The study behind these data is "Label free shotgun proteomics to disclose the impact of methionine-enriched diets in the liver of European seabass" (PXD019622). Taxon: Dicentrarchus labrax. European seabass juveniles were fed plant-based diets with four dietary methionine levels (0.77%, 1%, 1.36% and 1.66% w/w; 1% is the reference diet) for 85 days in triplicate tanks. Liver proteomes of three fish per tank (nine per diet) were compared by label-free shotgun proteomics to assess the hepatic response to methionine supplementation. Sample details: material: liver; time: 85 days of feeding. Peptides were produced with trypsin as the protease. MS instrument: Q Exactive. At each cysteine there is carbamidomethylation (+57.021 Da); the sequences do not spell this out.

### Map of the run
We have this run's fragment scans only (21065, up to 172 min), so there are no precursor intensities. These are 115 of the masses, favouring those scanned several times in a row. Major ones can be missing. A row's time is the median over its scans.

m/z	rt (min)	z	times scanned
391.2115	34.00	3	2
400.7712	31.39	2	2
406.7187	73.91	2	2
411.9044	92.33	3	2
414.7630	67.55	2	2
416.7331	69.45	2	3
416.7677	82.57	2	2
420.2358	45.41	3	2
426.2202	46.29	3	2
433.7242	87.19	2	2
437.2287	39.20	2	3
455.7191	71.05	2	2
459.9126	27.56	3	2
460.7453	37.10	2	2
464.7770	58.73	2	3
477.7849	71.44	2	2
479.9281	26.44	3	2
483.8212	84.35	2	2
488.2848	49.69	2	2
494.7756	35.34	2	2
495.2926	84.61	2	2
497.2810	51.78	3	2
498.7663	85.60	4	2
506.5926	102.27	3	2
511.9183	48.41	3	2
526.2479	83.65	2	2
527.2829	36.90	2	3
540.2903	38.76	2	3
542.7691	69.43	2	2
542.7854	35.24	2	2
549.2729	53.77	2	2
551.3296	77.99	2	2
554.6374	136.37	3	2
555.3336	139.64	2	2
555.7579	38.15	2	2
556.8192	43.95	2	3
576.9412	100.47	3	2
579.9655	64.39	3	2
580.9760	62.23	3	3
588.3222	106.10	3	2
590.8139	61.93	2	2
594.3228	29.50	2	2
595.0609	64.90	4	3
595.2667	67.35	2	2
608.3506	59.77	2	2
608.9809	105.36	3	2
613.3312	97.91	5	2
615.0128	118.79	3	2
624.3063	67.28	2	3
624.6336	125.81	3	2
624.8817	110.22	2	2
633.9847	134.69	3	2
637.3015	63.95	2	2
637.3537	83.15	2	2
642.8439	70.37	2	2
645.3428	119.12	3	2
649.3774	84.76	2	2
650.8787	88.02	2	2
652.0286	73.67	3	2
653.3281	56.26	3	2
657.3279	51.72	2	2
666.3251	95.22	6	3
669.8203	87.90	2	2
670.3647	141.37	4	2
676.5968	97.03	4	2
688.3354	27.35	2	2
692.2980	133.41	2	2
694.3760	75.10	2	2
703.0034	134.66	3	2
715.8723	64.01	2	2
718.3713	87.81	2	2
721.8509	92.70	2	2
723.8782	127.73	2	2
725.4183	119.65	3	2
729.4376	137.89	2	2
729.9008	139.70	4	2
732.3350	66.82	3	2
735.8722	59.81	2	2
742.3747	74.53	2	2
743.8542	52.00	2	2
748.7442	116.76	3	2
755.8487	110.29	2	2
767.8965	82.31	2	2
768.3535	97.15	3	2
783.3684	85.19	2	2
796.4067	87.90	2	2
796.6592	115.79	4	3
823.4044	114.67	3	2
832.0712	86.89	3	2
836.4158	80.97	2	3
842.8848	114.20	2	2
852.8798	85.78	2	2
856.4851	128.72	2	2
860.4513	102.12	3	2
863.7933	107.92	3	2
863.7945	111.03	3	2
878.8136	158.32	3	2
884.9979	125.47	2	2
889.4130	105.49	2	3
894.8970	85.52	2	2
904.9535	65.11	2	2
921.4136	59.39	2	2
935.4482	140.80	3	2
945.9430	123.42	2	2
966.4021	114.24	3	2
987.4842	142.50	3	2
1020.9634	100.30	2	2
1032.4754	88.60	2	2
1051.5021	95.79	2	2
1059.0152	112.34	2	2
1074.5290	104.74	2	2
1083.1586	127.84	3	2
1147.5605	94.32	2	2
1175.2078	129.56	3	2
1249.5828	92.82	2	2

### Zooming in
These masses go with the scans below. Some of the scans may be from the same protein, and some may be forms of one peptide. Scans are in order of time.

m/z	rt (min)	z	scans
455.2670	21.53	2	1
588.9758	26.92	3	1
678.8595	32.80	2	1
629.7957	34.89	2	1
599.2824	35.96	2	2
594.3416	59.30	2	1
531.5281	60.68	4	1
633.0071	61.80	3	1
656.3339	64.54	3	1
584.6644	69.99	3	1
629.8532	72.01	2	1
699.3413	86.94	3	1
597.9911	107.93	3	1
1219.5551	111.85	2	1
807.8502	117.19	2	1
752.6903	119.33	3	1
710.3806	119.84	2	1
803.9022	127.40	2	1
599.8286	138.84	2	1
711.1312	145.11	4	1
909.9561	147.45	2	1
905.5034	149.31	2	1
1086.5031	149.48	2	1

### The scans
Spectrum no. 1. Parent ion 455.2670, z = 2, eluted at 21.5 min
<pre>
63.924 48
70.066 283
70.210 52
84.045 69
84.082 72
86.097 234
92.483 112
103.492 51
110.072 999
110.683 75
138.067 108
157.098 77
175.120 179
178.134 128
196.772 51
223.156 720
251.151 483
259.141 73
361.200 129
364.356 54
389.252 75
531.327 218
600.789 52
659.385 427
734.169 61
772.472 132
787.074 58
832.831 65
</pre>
Peak assignments:
ion	m/z
y1 +R	175.120
y3 +IT	389.252
y5 +AA	531.327
y6 +Q	659.385
y7 +L	772.472
b2 +HL	251.151
y2-17	259.141
b3-18	361.200
a2	223.156
Imm-Q-17	84.045
Imm-L/I	86.097
Imm-H	110.072
Matches: {"HLQAAITR": "99%"}
Protein: Delta(24)-sterol reductase (dhcr24, A0A8C4E4I6)

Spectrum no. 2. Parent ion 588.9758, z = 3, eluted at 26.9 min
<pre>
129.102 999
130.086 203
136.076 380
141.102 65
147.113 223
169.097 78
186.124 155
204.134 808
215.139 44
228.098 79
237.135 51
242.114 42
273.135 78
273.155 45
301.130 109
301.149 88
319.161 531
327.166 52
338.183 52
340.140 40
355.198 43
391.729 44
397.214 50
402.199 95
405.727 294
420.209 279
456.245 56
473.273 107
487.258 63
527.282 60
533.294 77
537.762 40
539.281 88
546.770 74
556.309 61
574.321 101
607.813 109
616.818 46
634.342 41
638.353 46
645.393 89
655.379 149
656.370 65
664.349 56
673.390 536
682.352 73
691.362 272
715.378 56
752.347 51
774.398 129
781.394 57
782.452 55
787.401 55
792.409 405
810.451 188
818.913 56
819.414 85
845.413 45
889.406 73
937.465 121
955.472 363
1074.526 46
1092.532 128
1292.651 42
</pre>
Peak assignments:
ion	m/z
y1 +K	147.113
y2 +G	204.134
y3 +N(deam)	319.161
y4 +T	420.209
y5 +L	533.294
y6 +T	634.342
y7 +G	691.362
y8 +T	792.409
y9 +Y	955.472
y10 +H	1092.532
y10^2	546.770
y12 +TV	1292.651
y16^2	818.913
b2 +KG	186.124
b3 +S	273.155
b5 +TV	473.273
b6 +T	574.321
b7 +V	673.390
b8 +H	810.451
b8^2	405.727
b9^2 +Y	487.258
b12^2 +TGT	616.818
b15^2 +LTN(deam)	781.394
y1-18	129.102
y1-17	130.086
y3-18	301.149
y4-18	402.199
y8-18	774.398
y9-18	937.465
y10-18	1074.526
y10-18^2	537.762
b2-17	169.097
b5-17	456.245
b6-18	556.309
b7-18	655.379
b8-17^2	397.214
b12-18^2	607.813
b13-18^2	664.349
a7	645.393
a8	782.452
TL internal	215.139
VH internal	237.135
HY-28 internal	273.135
HY internal	301.130
TVH internal	338.183
Imm-Y	136.076
y16^2+i	819.414
Matches: {"KGSTVTVHYTGTLTN(deam)GK": "99%"}
Protein: peptidylprolyl isomerase (LOC127365409, A0A8P4G2E0)

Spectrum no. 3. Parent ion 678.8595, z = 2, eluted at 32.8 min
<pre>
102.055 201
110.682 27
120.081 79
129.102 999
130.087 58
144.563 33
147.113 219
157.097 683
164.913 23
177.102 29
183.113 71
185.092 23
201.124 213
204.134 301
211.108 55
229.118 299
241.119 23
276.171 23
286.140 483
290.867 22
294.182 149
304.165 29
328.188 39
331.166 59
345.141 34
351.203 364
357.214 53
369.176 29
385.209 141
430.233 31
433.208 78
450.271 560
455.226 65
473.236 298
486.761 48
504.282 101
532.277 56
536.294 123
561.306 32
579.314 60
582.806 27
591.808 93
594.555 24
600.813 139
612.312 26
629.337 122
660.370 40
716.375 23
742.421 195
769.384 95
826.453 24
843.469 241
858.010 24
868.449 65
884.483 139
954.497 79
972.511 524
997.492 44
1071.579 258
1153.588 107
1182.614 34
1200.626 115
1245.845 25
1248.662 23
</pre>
Peak assignments:
ion	m/z
y1 +K	147.113
y2 +G	204.134
y5 +PGD	473.236
y6 +R	629.337
y7 +L	742.421
y8 +T	843.469
y9 +E	972.511
y9^2	486.761
y10 +V	1071.579
y10^2	536.294
y11 +E	1200.626
y11^2	600.813
b2 +GV	157.097
b3 +E	286.140
b4 +V	385.209
b8	884.483
b11 +PGD	1153.588
y1-17	130.087
y5-18	455.226
y6-17	612.312
y9-18	954.497
y11-18	1182.614
y11-18^2	591.808
a2	129.102
a4	357.214
VE-28 internal	201.124
VE-18 internal	211.108
VE internal	229.118
VEV internal	328.188
Imm-E	102.055
Matches: {"GVEVETLRPGDGK": "99%"}
Protein: peptidylprolyl isomerase (LOC127365409, A0A8P4G2E0)

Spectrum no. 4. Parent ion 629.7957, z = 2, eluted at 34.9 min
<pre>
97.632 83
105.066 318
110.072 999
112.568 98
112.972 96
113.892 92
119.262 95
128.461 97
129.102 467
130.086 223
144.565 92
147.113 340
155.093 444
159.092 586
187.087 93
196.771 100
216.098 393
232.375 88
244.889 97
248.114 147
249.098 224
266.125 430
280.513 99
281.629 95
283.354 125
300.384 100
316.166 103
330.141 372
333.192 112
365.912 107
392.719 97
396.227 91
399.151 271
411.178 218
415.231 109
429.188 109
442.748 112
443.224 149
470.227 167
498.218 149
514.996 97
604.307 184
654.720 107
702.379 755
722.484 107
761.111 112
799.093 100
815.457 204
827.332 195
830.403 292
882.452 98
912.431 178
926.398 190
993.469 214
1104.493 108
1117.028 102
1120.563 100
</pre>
Peak assignments:
ion	m/z
y1 +K	147.113
y2 +W	333.192
y5 +GDV	604.307
y7 +PE	830.403
y8 +Y	993.469
b2 +HQ	266.125
b3 +Y	429.188
b7	827.332
b8 +V	926.398
y1-18	129.102
y1-17	130.086
y2-17	316.166
y3-17	415.231
y9-17	1104.493
b2-18	248.114
b2-17	249.098
b3-18	411.178
PEGD internal	399.151
PEGDV internal	498.218
Imm-H	110.072
Imm-W	159.092
Matches: {"HQYPEGDVWK": "99%"}
Protein: Mitochondrial enolase superfamily member 1 (ENOSF1, E6ZJ39)

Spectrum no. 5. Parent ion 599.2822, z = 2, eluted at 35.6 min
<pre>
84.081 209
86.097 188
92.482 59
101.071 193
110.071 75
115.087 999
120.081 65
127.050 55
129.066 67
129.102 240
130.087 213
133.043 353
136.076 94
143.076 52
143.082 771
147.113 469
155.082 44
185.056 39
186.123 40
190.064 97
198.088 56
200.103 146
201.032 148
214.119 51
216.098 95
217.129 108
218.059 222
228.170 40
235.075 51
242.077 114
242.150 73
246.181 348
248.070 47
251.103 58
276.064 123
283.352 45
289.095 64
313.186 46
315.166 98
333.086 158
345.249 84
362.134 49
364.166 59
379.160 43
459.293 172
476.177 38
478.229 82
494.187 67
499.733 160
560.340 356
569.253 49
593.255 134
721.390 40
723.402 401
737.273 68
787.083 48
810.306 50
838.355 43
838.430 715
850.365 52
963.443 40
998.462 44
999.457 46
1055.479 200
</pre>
Peak assignments: -
Matches: not identified

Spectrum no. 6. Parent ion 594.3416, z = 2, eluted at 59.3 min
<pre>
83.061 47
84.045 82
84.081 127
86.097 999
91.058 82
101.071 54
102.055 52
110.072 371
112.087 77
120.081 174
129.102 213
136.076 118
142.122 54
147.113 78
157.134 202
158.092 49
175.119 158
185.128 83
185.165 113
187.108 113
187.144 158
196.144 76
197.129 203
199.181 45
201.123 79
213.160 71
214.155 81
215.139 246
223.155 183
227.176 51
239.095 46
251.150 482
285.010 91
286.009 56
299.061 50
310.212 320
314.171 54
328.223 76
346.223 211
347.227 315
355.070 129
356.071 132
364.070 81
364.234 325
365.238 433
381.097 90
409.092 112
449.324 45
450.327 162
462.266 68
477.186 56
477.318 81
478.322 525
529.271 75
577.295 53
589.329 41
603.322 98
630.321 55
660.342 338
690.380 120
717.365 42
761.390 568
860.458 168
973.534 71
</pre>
Peak assignments:
ion	m/z
y1 +R	175.119
y7	603.322
y8 +G	660.342
y9 +T	761.390
y10 +V	860.458
y11 +L	973.534
b2 +LT	215.139
b3 +L	328.223
y1-17	158.092
y6-17	529.271
b2-18	197.129
b3-18	310.212
a2	187.144
Imm-L/I	86.097
Imm-R-17	112.087
Matches: {"LTLVTGGGSGIGR": "99%"}
Protein: (3R)-3-hydroxyacyl-CoA dehydrogenase (hsd17b8, A0A8C4GRF0)

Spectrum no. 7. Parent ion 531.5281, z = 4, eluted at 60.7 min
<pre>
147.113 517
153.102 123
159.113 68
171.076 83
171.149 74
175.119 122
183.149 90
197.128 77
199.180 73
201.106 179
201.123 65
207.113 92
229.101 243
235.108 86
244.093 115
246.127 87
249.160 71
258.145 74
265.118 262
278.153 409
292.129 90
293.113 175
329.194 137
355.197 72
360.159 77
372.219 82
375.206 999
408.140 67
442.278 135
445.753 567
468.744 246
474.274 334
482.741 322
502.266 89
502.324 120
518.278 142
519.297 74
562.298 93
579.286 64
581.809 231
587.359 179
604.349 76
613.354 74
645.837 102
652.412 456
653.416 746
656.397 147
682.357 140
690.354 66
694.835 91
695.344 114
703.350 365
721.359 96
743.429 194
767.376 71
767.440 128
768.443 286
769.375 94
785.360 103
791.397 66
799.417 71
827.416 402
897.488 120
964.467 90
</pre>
Peak assignments:
ion	m/z
y1 +K	147.113
y2 +M	278.153
y3 +P	375.206
y4 +V	474.274
y5 +L	587.359
b4	562.298
b5 +Q	690.354
b6 +H	827.416
b7 +H	964.467
b7^2	482.741
b9^2 +VV	581.809
b10^2 +Q	645.837
b11^2 +D	703.350
b11-17^2	694.835
a6	799.417
DML internal	360.159
Matches: {"RLYEQHHVVQDMLVPMK": "99%"}
Protein: Delta(24)-sterol reductase (dhcr24, A0A8C4E4I6)

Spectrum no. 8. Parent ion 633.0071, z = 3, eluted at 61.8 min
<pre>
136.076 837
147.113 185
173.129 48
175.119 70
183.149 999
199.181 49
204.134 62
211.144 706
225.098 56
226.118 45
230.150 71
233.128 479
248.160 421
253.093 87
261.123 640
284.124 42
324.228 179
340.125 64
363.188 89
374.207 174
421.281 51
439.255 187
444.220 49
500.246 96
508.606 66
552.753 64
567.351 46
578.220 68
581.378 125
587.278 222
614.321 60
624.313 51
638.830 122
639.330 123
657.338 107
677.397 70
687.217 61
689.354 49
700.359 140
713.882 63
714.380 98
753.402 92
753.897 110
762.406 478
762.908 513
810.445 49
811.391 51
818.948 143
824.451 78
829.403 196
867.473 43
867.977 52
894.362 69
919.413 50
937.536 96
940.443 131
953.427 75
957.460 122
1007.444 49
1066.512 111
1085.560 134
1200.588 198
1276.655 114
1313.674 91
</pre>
Peak assignments: -
Matches: not identified

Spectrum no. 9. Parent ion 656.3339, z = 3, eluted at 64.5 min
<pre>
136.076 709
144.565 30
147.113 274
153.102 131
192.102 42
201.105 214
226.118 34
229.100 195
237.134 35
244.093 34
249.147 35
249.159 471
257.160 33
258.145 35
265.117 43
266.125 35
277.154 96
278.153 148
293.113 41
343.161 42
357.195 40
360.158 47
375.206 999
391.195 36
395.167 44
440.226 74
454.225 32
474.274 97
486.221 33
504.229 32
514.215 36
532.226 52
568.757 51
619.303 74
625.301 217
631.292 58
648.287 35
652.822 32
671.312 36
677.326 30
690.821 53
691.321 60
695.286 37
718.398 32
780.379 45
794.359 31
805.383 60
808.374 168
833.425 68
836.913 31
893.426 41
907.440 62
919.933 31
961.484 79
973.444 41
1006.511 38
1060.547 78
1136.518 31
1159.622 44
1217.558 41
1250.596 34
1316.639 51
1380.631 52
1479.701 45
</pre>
Compared with scan 7, the neutral mass is about 156.10 Da lighter. Shared peaks include that scan's y1, y2, y3 and y4. Shifted by that mass, divided by the ion's charge: that scan's b6 to 671.312 (b5 here), b7 to 808.374 (b6 here), b11^2 to 625.301 (b10^2 here).
Peak assignments:
ion	m/z
y1 +K	147.113
y2 +M	278.153
y3 +P	375.206
y4 +V	474.274
y6 +ML	718.398
y7 +D	833.425
y8 +Q	961.484
y9 +V	1060.547
y10 +V	1159.622
b2 +LY	277.154
b5 +EQH	671.312
b6 +H	808.374
b7 +V	907.440
b7^2	454.225
b8 +V	1006.511
b10^2 +QD	625.301
b11 +M	1380.631
b11^2	690.821
y3-18	357.195
b14-17^2	836.913
a2	249.159
a6	780.379
PM-28 internal	201.105
PM internal	229.100
HV internal	237.134
QD internal	244.093
YE-28 internal	265.117
QH internal	266.125
YE internal	293.113
VQD internal	343.161
DML internal	360.158
EQH internal	395.167
EQHH internal	532.226
Imm-Y	136.076
b11^2+i	691.321
Matches: {"LYEQHHVVQDMLVPMK": "99%"}
Protein: Delta(24)-sterol reductase (dhcr24, A0A8C4E4I6)

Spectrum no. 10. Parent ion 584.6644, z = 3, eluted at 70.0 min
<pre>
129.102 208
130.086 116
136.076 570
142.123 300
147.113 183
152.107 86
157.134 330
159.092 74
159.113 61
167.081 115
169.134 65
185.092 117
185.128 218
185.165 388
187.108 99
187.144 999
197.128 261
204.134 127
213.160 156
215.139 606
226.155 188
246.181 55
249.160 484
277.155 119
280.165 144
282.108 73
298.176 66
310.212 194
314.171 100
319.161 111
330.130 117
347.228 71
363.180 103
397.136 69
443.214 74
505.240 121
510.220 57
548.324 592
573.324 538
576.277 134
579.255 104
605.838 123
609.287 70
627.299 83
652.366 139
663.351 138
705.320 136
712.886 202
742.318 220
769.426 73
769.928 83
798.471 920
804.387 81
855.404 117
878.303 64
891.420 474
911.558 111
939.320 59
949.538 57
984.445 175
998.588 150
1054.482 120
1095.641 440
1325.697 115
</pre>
Peak assignments:
ion	m/z
y1 +K	147.113
y2 +V	246.181
y3 +T	347.228
y5 +PE	573.324
y7 +PK	798.471
y8 +L	911.558
y9 +S	998.588
y10 +P	1095.641
y10^2	548.324
y11^2 +D	605.838
y12 +D	1325.697
y12^2	663.351
y13^2 +V	712.886
y14^2 +I	769.426
b2 +IT	215.139
y1-18	129.102
y1-17	130.086
b2-18	197.128
b3-18	310.212
a2	187.144
PS-18 internal	167.081
PS internal	185.092
IV-28 internal	185.165
IV internal	213.160
PK internal	226.155
PSL-18 internal	280.165
PSL internal	298.176
VDD internal	330.130
IVDD internal	443.214
PKPETV internal	652.366
y14^2+i	769.928
Matches: {"ITIVDDPSLPKPETVK": "99%"}
Protein: Asparagine--tRNA ligase, cytoplasmic (nars1, A0A8P4FX03)
Further peaks fit a co-eluting peptide: IYSVEAWDGK/2 at m/z 584.29, with y2 204.134, b2 277.155, y3 319.161, y4 505.240, y5 576.277, y6 705.320, y7 804.387, y8 891.420, y9 1054.482

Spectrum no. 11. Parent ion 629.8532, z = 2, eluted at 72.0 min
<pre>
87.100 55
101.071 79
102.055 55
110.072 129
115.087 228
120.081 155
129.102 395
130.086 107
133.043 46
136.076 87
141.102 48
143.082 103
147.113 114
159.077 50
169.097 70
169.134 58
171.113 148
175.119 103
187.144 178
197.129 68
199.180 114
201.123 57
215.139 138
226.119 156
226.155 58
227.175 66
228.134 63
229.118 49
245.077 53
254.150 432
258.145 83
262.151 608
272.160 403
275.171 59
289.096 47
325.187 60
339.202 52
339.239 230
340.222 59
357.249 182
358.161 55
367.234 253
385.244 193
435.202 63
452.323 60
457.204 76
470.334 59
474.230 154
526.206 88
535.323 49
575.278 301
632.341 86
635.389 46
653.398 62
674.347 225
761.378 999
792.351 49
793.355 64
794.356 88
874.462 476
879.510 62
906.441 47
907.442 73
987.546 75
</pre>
Peak assignments:
ion	m/z
y1 +R	175.119
y2 +S	262.151
y4 +PD	474.230
y5 +T	575.278
y6 +V	674.347
y7 +S	761.378
y8 +I	874.462
y9 +L	987.546
b2 +IG	171.113
b3 +T	272.160
b4 +L	385.244
y4-17	457.204
b3-18	254.150
b4-18	367.234
a4	357.249
GT internal	159.077
TL-28 internal	187.144
TL-18 internal	197.129
LI-28 internal	199.180
IS internal	201.123
TL internal	215.139
LI internal	227.175
Matches: {"IGTLISVTPDSR": "99%"}
Protein: Proteasome (prosome, macropain) assembly chaperone 3 (psmg3, A0A8C4H292)

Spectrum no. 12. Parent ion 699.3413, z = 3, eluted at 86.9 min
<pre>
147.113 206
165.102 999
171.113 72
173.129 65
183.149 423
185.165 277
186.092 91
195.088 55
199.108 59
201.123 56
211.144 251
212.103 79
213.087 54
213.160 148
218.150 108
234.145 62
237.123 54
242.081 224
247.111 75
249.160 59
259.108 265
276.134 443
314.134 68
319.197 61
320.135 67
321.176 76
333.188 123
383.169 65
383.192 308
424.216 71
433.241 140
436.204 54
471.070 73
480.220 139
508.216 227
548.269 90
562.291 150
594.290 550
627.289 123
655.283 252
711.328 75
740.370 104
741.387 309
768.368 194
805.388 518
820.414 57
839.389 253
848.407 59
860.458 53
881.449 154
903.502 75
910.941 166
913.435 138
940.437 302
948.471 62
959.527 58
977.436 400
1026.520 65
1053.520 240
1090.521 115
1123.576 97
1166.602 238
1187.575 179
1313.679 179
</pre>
Peak assignments:
ion	m/z
y1 +K	147.113
y2 +A	218.150
y3 +T	319.197
y4 +N	433.241
y5 +D	548.269
y6 +Y	711.328
y8 +GA	839.389
y9 +T	940.437
y10 +L	1053.520
y11 +L	1166.602
y12 +F	1313.679
y17^2	910.941
b2 +FQ	276.134
y2-17	201.123
b2-17	259.108
b7-18^2	383.169
PTD internal	314.134
PTDGH internal	508.216
PTDGHF internal	655.283
Matches: {"FQPTDGHFLLTGAYDNTAK": "99%"}
Protein: Pre-mRNA processing factor 4 (PRP4)-like domain-containing protein (prpf4, A0A8P4JYP7)

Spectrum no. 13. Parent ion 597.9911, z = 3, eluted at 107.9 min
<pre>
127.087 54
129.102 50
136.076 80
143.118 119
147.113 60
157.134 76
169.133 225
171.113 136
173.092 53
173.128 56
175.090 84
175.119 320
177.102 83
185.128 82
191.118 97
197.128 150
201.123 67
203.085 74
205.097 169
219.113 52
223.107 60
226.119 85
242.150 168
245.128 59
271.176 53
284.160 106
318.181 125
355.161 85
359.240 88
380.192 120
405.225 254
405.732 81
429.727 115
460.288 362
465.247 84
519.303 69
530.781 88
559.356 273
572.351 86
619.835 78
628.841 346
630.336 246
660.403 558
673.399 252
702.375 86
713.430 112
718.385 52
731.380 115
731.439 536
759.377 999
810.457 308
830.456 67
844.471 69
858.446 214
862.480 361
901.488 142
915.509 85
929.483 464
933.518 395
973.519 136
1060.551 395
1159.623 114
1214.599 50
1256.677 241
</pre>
Peak assignments:
ion	m/z
y1 +R	175.119
y5	572.351
y6 +T	673.399
y7 +H	810.457
y7^2	405.732
y8 +Y	973.519
y9 +S	1060.551
y9^2	530.781
y10 +V	1159.623
y11 +P	1256.677
y11^2	628.841
y12^2 +F	702.375
b2 +FG	205.097
b3 +I	318.181
y2-17	271.176
y11-18^2	619.835
a2	177.102
GIA internal	242.150
PVS internal	284.160
Imm-Y	136.076
Matches: {"FGIAFPVSYHTLNGIR": "99%"}
Protein: Succinate dehydrogenase cytochrome b560 subunit, mitochondrial (SDHC, A0A172EAM1)

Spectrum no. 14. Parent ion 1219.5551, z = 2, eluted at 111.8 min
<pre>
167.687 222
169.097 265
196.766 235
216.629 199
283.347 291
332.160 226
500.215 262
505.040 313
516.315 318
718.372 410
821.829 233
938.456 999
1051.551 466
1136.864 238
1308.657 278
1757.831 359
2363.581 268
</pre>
Peak assignments:
ion	m/z
y4	516.315
y6 +SD	718.372
y8 +GY	938.456
y9 +L	1051.551
y11 +AW	1308.657
y15	1757.831
b5-18	500.215
PA internal	169.097
YPA internal	332.160
Matches: {"EGYPAYTTSCAWLGYSDQQLK": "90%"}
Protein: Mitochondrial enolase superfamily member 1 (ENOSF1, E6ZJ39)

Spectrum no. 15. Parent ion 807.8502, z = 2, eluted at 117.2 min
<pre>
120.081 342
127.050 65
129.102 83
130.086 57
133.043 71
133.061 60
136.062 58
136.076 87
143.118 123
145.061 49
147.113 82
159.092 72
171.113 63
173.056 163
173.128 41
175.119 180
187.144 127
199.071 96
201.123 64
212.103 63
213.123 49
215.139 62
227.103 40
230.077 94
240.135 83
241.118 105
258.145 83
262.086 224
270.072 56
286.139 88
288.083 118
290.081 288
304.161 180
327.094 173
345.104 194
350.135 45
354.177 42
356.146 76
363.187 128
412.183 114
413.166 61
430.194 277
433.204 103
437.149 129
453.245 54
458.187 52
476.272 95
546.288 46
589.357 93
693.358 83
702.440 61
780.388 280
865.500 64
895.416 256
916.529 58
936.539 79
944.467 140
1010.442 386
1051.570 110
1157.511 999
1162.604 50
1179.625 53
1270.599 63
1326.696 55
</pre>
Peak assignments:
ion	m/z
y1 +R	175.119
y2 +E	304.161
y3 +E	433.204
y4 +I	546.288
y5 +F	693.358
y6 +S	780.388
y7 +D	895.416
y8 +D	1010.442
y9 +F	1157.511
y10 +I	1270.599
b2 +GD	173.056
b3 +D	288.083
b4 +G	345.104
b5 +I	458.187
b3-18	270.072
b4-18	327.094
a2	145.061
a5	430.194
GI-28 internal	143.118
GI internal	171.113
DGI internal	286.139
DSF internal	350.135
Imm-F	120.081
Matches: {"GDDGIFDDSFIEER": "99%"}
Protein: Sorting nexin-3 (snx3, A0A8C4HRL8)
Further peaks fit a co-eluting peptide: CEFQDAYLLLSEK/2 at m/z 808.39, with y1 147.113, b2 290.081, y3 363.187, b3 437.149, y4 476.272, y5 589.357, y6 702.440, y7 865.500, y8 936.539, y9 1051.570, y10 1179.625, y11 1326.696

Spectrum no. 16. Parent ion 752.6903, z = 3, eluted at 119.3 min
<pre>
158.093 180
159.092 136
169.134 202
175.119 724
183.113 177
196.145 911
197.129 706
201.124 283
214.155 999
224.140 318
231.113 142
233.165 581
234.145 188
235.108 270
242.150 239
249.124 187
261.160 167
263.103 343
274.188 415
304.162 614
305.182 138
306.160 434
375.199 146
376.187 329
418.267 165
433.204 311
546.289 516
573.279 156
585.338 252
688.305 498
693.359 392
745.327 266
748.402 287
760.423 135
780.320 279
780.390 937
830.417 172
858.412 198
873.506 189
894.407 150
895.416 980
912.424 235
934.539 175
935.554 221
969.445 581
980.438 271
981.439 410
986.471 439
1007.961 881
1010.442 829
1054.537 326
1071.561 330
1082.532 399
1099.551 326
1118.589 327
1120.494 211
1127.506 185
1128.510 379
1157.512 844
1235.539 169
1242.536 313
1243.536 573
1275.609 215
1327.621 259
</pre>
Relative to scan 15, the neutral mass is about 641.36 Da heavier. The peaks in common include that scan's y2, y3, y4, y5, y6, y7, y8 and y9. Moved by the same mass: that scan's b4 to 986.471 (b9 here), b5 to 1099.551 (b10 here).
Peak assignments:
ion	m/z
y1 +R	175.119
y2 +E	304.162
y3 +E	433.204
y4 +I	546.289
y5 +F	693.359
y6 +S	780.390
y7 +D	895.416
y8 +D	1010.442
y9 +F	1157.512
y11 +GI	1327.621
y17^2	1007.961
b2 +QL	242.150
b9	986.471
b10 +I	1099.551
y1-17	158.093
b2-18	224.140
b9-17	969.445
b10-17	1082.532
a2	214.155
a10	1071.561
IF-28 internal	233.165
SF internal	235.108
IF internal	261.160
FD internal	263.103
IFD internal	376.187
PFRGD internal	573.279
PFRGDD internal	688.305
Matches: {"QLPFRGDDGIFDDSFIEER": "99%"}
Protein: Sorting nexin-3 (snx3, A0A8C4HRL8)

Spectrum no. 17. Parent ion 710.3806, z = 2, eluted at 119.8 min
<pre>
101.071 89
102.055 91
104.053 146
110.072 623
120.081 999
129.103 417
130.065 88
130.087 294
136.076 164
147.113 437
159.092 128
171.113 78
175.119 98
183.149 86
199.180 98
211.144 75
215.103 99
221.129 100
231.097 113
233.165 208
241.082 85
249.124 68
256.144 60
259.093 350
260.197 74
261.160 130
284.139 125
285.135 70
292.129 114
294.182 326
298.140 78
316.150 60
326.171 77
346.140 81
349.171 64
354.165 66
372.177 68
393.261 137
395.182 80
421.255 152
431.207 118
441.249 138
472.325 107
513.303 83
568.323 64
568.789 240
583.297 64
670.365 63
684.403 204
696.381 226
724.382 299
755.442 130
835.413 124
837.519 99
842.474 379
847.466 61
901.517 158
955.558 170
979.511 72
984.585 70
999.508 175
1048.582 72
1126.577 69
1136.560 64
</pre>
Peak assignments:
ion	m/z
y1 +K	147.113
y2 +F	294.182
y3 +F	441.249
y5 +PW	724.382
y7 +FQ	999.508
y8 +H	1136.560
y8^2	568.789
b2 +IG	171.113
b4 +LH	421.255
b5 +F	568.323
b6 +Q	696.381
b8 +PW	979.511
b9 +F	1126.577
y1-18	129.103
y1-17	130.087
y6-17	835.413
a4	393.261
PW-28 internal	256.144
PW internal	284.139
HF internal	285.135
PWF internal	431.207
Imm-Q	101.071
Imm-H	110.072
Imm-F	120.081
Imm-W	159.092
Matches: {"IGLHFQPWFFK": "99%"}
Protein: Delta(24)-sterol reductase (dhcr24, A0A8C4E4I6)

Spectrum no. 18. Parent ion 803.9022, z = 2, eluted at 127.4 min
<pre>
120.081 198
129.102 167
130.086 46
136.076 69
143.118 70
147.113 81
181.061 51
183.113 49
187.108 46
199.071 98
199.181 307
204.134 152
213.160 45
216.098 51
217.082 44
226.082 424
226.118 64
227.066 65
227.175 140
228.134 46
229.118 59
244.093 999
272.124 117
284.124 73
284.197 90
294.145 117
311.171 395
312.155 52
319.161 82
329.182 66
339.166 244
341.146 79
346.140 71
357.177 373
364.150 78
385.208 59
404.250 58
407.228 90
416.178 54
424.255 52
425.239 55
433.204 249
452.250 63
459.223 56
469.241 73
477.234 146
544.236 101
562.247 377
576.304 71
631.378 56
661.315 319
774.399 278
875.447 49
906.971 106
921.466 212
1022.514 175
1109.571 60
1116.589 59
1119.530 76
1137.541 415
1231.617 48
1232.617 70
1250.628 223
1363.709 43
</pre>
Peak assignments:
ion	m/z
y1 +K	147.113
y2 +G	204.134
y3 +D	319.161
y4 +N	433.204
y5 +E	562.247
y6 +V	661.315
y7 +L	774.399
y8 +F	921.466
y9 +T	1022.514
y10 +D	1137.541
y11 +I	1250.628
y12 +I	1363.709
b2 +EN	244.093
b3 +I	357.177
y1-18	129.102
y1-17	130.086
y2-17	187.108
y4-17	416.178
y5-18	544.236
y10-18	1119.530
y11-18	1232.617
b2-18	226.082
b2-17	227.066
b3-18	339.166
b4-18	452.250
a2	216.098
a3	329.182
DT-18 internal	199.071
II-28 internal	199.181
LV internal	213.160
DT internal	217.082
II internal	227.175
NI internal	228.134
ID internal	229.118
DTF-18 internal	346.140
DTF internal	364.150
IDTF internal	477.234
Imm-F	120.081
Matches: {"ENIIDTFLVENDGK": "99%"}
Protein: Glycylpeptide N-tetradecanoyltransferase (nmt1a, A0A8C4HDV4)

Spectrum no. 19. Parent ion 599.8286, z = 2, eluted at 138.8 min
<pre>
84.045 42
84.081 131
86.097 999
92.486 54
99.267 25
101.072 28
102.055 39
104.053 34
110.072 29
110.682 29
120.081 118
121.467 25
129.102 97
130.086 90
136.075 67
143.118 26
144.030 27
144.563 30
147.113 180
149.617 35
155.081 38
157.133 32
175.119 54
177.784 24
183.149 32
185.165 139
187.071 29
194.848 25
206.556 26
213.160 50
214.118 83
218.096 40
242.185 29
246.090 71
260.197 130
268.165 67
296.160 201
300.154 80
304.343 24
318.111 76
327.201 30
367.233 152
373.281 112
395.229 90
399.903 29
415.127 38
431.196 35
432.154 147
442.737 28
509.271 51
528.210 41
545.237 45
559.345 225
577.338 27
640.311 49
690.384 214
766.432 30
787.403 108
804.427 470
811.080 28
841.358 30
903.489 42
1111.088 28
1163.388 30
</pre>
Peak assignments:
ion	m/z
y1 +K	147.113
y2 +L	260.197
y3 +I	373.281
y5 +GE	559.345
y6 +M	690.384
y7 +N	804.427
y8 +V	903.489
b3 +(pyro)-QAL	296.160
b4 +V	395.229
b5 +N	509.271
b6 +M	640.311
y1-18	129.102
y1-17	130.086
y2-18	242.185
y7-17	787.403
a1	84.045
a2	155.081
a3	268.165
a4	367.233
LV-28 internal	185.165
GE internal	187.071
LV internal	213.160
VN internal	214.118
NM-28 internal	218.096
NM internal	246.090
GEI internal	300.154
MGE internal	318.111
LVN internal	327.201
MGEI internal	431.196
NMGE internal	432.154
Imm-K-17	84.081
Imm-L/I	86.097
Imm-Q	101.072
Imm-E	102.055
Imm-M	104.053
Matches: {"(pyro)-QALVNMGEILK": "99%"}
Protein: 2-iminobutanoate/2-iminopropanoate deaminase (LOC127366406, A0A8C4DVH9)

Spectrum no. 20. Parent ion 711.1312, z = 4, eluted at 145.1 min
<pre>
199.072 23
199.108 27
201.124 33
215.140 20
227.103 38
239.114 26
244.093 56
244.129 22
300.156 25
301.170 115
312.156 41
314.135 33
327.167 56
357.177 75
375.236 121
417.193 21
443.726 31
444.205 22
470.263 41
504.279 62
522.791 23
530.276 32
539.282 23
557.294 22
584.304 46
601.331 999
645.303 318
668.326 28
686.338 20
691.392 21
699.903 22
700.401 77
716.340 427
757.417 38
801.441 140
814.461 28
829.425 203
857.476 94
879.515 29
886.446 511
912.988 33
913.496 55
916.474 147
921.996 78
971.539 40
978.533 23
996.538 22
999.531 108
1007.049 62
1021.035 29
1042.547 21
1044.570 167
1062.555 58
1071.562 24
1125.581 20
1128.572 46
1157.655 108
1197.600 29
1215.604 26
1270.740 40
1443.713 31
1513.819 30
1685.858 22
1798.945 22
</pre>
Peak assignments: -
Matches: no reliable match

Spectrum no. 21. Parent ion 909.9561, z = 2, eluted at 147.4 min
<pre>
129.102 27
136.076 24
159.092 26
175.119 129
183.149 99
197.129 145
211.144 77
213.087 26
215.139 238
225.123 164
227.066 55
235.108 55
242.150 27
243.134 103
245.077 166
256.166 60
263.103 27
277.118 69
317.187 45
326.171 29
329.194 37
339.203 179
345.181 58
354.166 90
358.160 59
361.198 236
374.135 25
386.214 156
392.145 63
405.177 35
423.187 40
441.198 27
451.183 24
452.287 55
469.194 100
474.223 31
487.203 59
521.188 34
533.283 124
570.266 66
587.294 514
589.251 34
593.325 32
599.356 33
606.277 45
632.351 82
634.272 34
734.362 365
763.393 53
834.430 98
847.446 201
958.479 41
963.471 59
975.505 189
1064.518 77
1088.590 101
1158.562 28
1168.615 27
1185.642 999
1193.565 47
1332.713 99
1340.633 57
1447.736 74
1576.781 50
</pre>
Peak assignments:
ion	m/z
y1 +R	175.119
y2 +W	361.198
y4 +PE	587.294
y5 +F	734.362
y6 +L	847.446
y7 +Q	975.505
y8 +L	1088.590
y9 +P	1185.642
y9^2	593.325
y10 +F	1332.713
y11 +D	1447.736
y12 +E	1576.781
b2 +EL	243.134
b4 +ED	487.203
b5 +F	634.272
y4-17	570.266
y7-17	958.479
y9-17	1168.615
b2-18	225.123
b3-18	354.166
b4-18	469.194
a2	215.139
a5	606.277
PL-28 internal	183.149
PL internal	211.144
ED-18 internal	227.066
DF-28 internal	235.108
LQ internal	242.150
ED internal	245.077
DF internal	263.103
PLQ internal	339.203
LED internal	358.160
EDF-18 internal	374.135
EDF internal	392.145
PLQL internal	452.287
PLQLF internal	599.356
Imm-W	159.092
Matches: {"ELEDFPLQLFPEWR": "99%"}
Protein: STEAP family member 4 (LOC127366687, A0A8C4EMN5)

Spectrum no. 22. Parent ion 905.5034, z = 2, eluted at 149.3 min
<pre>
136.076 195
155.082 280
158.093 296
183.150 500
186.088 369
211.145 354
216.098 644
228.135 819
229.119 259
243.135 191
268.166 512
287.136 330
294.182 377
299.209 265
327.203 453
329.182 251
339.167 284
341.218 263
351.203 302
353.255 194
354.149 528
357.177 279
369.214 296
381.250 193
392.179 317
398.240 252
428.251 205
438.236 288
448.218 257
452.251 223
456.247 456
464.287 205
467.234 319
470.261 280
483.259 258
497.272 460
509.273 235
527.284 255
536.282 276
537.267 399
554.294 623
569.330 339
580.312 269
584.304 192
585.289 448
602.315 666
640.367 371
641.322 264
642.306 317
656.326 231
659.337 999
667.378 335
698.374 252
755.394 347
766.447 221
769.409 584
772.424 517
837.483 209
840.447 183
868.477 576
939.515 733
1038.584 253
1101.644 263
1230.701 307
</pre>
Peak assignments:
ion	m/z
y4	392.179
y6 +PL	602.315
y7 +G	659.337
y8 +L	772.424
b3 +GGL	228.135
b4 +V	327.203
b5 +E	456.247
b6 +I	569.330
b7 +E	698.374
b8 +A	769.409
b9 +V	868.477
b10 +A	939.515
b11 +V	1038.584
y6-18	584.304
y6-17	585.289
y7-18	641.322
y7-17	642.306
y8-17	755.394
b5-18	438.236
a4	299.209
a5	428.251
LGP internal	268.166
TNA internal	287.136
LTN internal	329.182
AVAV internal	341.218
GPLT internal	369.214
LGPL internal	381.250
PLTNA internal	497.272
Matches: {"GGLVEIEAVAVLGPLTNAS": "99%"}
Protein: 2-iminobutanoate/2-iminopropanoate deaminase (LOC127366406, A0A8C4DVH9)

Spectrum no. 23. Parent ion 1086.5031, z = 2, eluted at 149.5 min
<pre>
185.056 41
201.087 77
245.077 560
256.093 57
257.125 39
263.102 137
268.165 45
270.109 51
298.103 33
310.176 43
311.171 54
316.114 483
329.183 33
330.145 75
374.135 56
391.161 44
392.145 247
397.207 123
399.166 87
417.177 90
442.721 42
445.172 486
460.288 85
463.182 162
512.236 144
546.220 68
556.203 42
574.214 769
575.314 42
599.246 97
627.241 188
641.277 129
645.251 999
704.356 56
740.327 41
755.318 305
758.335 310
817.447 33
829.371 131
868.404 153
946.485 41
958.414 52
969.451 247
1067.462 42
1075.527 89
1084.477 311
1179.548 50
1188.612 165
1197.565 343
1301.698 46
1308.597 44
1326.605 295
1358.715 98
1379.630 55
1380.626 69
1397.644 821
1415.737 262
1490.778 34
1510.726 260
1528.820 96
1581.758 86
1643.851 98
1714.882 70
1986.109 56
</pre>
Peak assignments:
ion	m/z
y2 +YK	310.176
y3 +S	397.207
y4 +D	512.236
y5 +E	641.277
y6 +N	755.318
y7 +L	868.404
y8 +T	969.451
y9 +D	1084.477
y10 +L	1197.565
y11 +E	1326.605
y12 +A	1397.644
y13 +I	1510.726
y14 +A	1581.758
y9-17	1067.462
y10-18	1179.548
y11-18	1308.597
y12-18	1379.630
y12-17	1380.626
b3-17	330.145
b4-17	445.172
b5-17	574.214
b6-17	645.251
b7-17	758.335
b8-17	829.371
b9-17	958.414
EA internal	201.087
DE internal	245.077
FD internal	263.102
DEA-18 internal	298.103
DEA internal	316.114
FDE-18 internal	374.135
FDE internal	392.145
AFDE internal	463.182
Matches: {"QAFDEAIAELDTLNEDSYK": "99%"}
Protein: Tyrosine 3-monooxygenase/tryptophan 5-monooxygenase activation protein, beta polypeptide a (ywhaba, A0A8C4EZF2)
Further peaks fit a co-eluting peptide: LSQQADLGGILEEIEDLTAR/2 at m/z 1086.06, with b3 329.183, y4 460.288, y5 575.314, y6 704.356, y7 817.447, y8 946.485, y9 1075.527, y10 1188.612, y11 1301.698, y12 1358.715, y13 1415.737, y14 1528.820, y15 1643.851, y16 1714.882

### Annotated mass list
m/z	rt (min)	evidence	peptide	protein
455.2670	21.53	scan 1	HLQAAITR	dhcr24
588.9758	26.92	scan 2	KGSTVTVHYTGTLTN(deam)GK	peptidylprolyl isomerase (A0A8P4G2E0)
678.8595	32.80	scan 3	GVEVETLRPGDGK	peptidylprolyl isomerase (A0A8P4G2E0)
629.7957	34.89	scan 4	HQYPEGDVWK	ENOSF1
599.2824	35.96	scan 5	unknown	-
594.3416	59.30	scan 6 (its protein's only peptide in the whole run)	LTLVTGGGSGIGR	hsd17b8 (rests on one peptide)
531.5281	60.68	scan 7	RLYEQHHVVQDMLVPMK	dhcr24
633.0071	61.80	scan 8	unknown	-
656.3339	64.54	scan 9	LYEQHHVVQDMLVPMK	dhcr24
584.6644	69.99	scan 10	ITIVDDPSLPKPETVK	nars1
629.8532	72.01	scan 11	IGTLISVTPDSR	psmg3
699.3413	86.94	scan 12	FQPTDGHFLLTGAYDNTAK	prpf4
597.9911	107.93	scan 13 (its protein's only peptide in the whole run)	FGIAFPVSYHTLNGIR	SDHC (rests on one peptide)
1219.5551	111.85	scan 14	EGYPAYTTSCAWLGYSDQQLK	ENOSF1
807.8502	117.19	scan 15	GDDGIFDDSFIEER	snx3
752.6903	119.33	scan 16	QLPFRGDDGIFDDSFIEER	snx3
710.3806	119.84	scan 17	IGLHFQPWFFK	dhcr24
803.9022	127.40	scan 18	ENIIDTFLVENDGK	nmt1a
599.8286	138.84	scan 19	(pyro)-QALVNMGEILK	2-iminobutanoate/2-iminopropanoate deaminase (A0A8C4DVH9)
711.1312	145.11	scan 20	unknown	-
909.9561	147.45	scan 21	ELEDFPLQLFPEWR	STEAP family member 4 (A0A8C4EMN5)
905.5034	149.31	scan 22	GGLVEIEAVAVLGPLTNAS	2-iminobutanoate/2-iminopropanoate deaminase (A0A8C4DVH9)
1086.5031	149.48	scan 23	QAFDEAIAELDTLNEDSYK	ywhaba

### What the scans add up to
- Scans 1, 7, 9 and 17: 4 peptides of Delta(24)-sterol reductase (dhcr24, A0A8C4E4I6). These scans cover residues 296-306 and 376-400 of its 516 residues.
- Scans 2 and 3: 2 peptides of peptidylprolyl isomerase (LOC127365409, A0A8P4G2E0). These scans cover residues 2-14 and 19-35 of its 106 residues.
- Scans 4 and 14: 2 peptides of Mitochondrial enolase superfamily member 1 (ENOSF1, E6ZJ39). These scans cover residues 182-202 and 423-432 of its 437 residues.
- Scans 15 and 16: 2 peptides of Sorting nexin-3 (snx3, A0A8C4HRL8). These scans cover residues 100-118 of its 162 residues.
- Scans 19 and 22: 2 peptides of 2-iminobutanoate/2-iminopropanoate deaminase (LOC127366406, A0A8C4DVH9). These scans cover residues 57-67 and 118-136 of its 136 residues.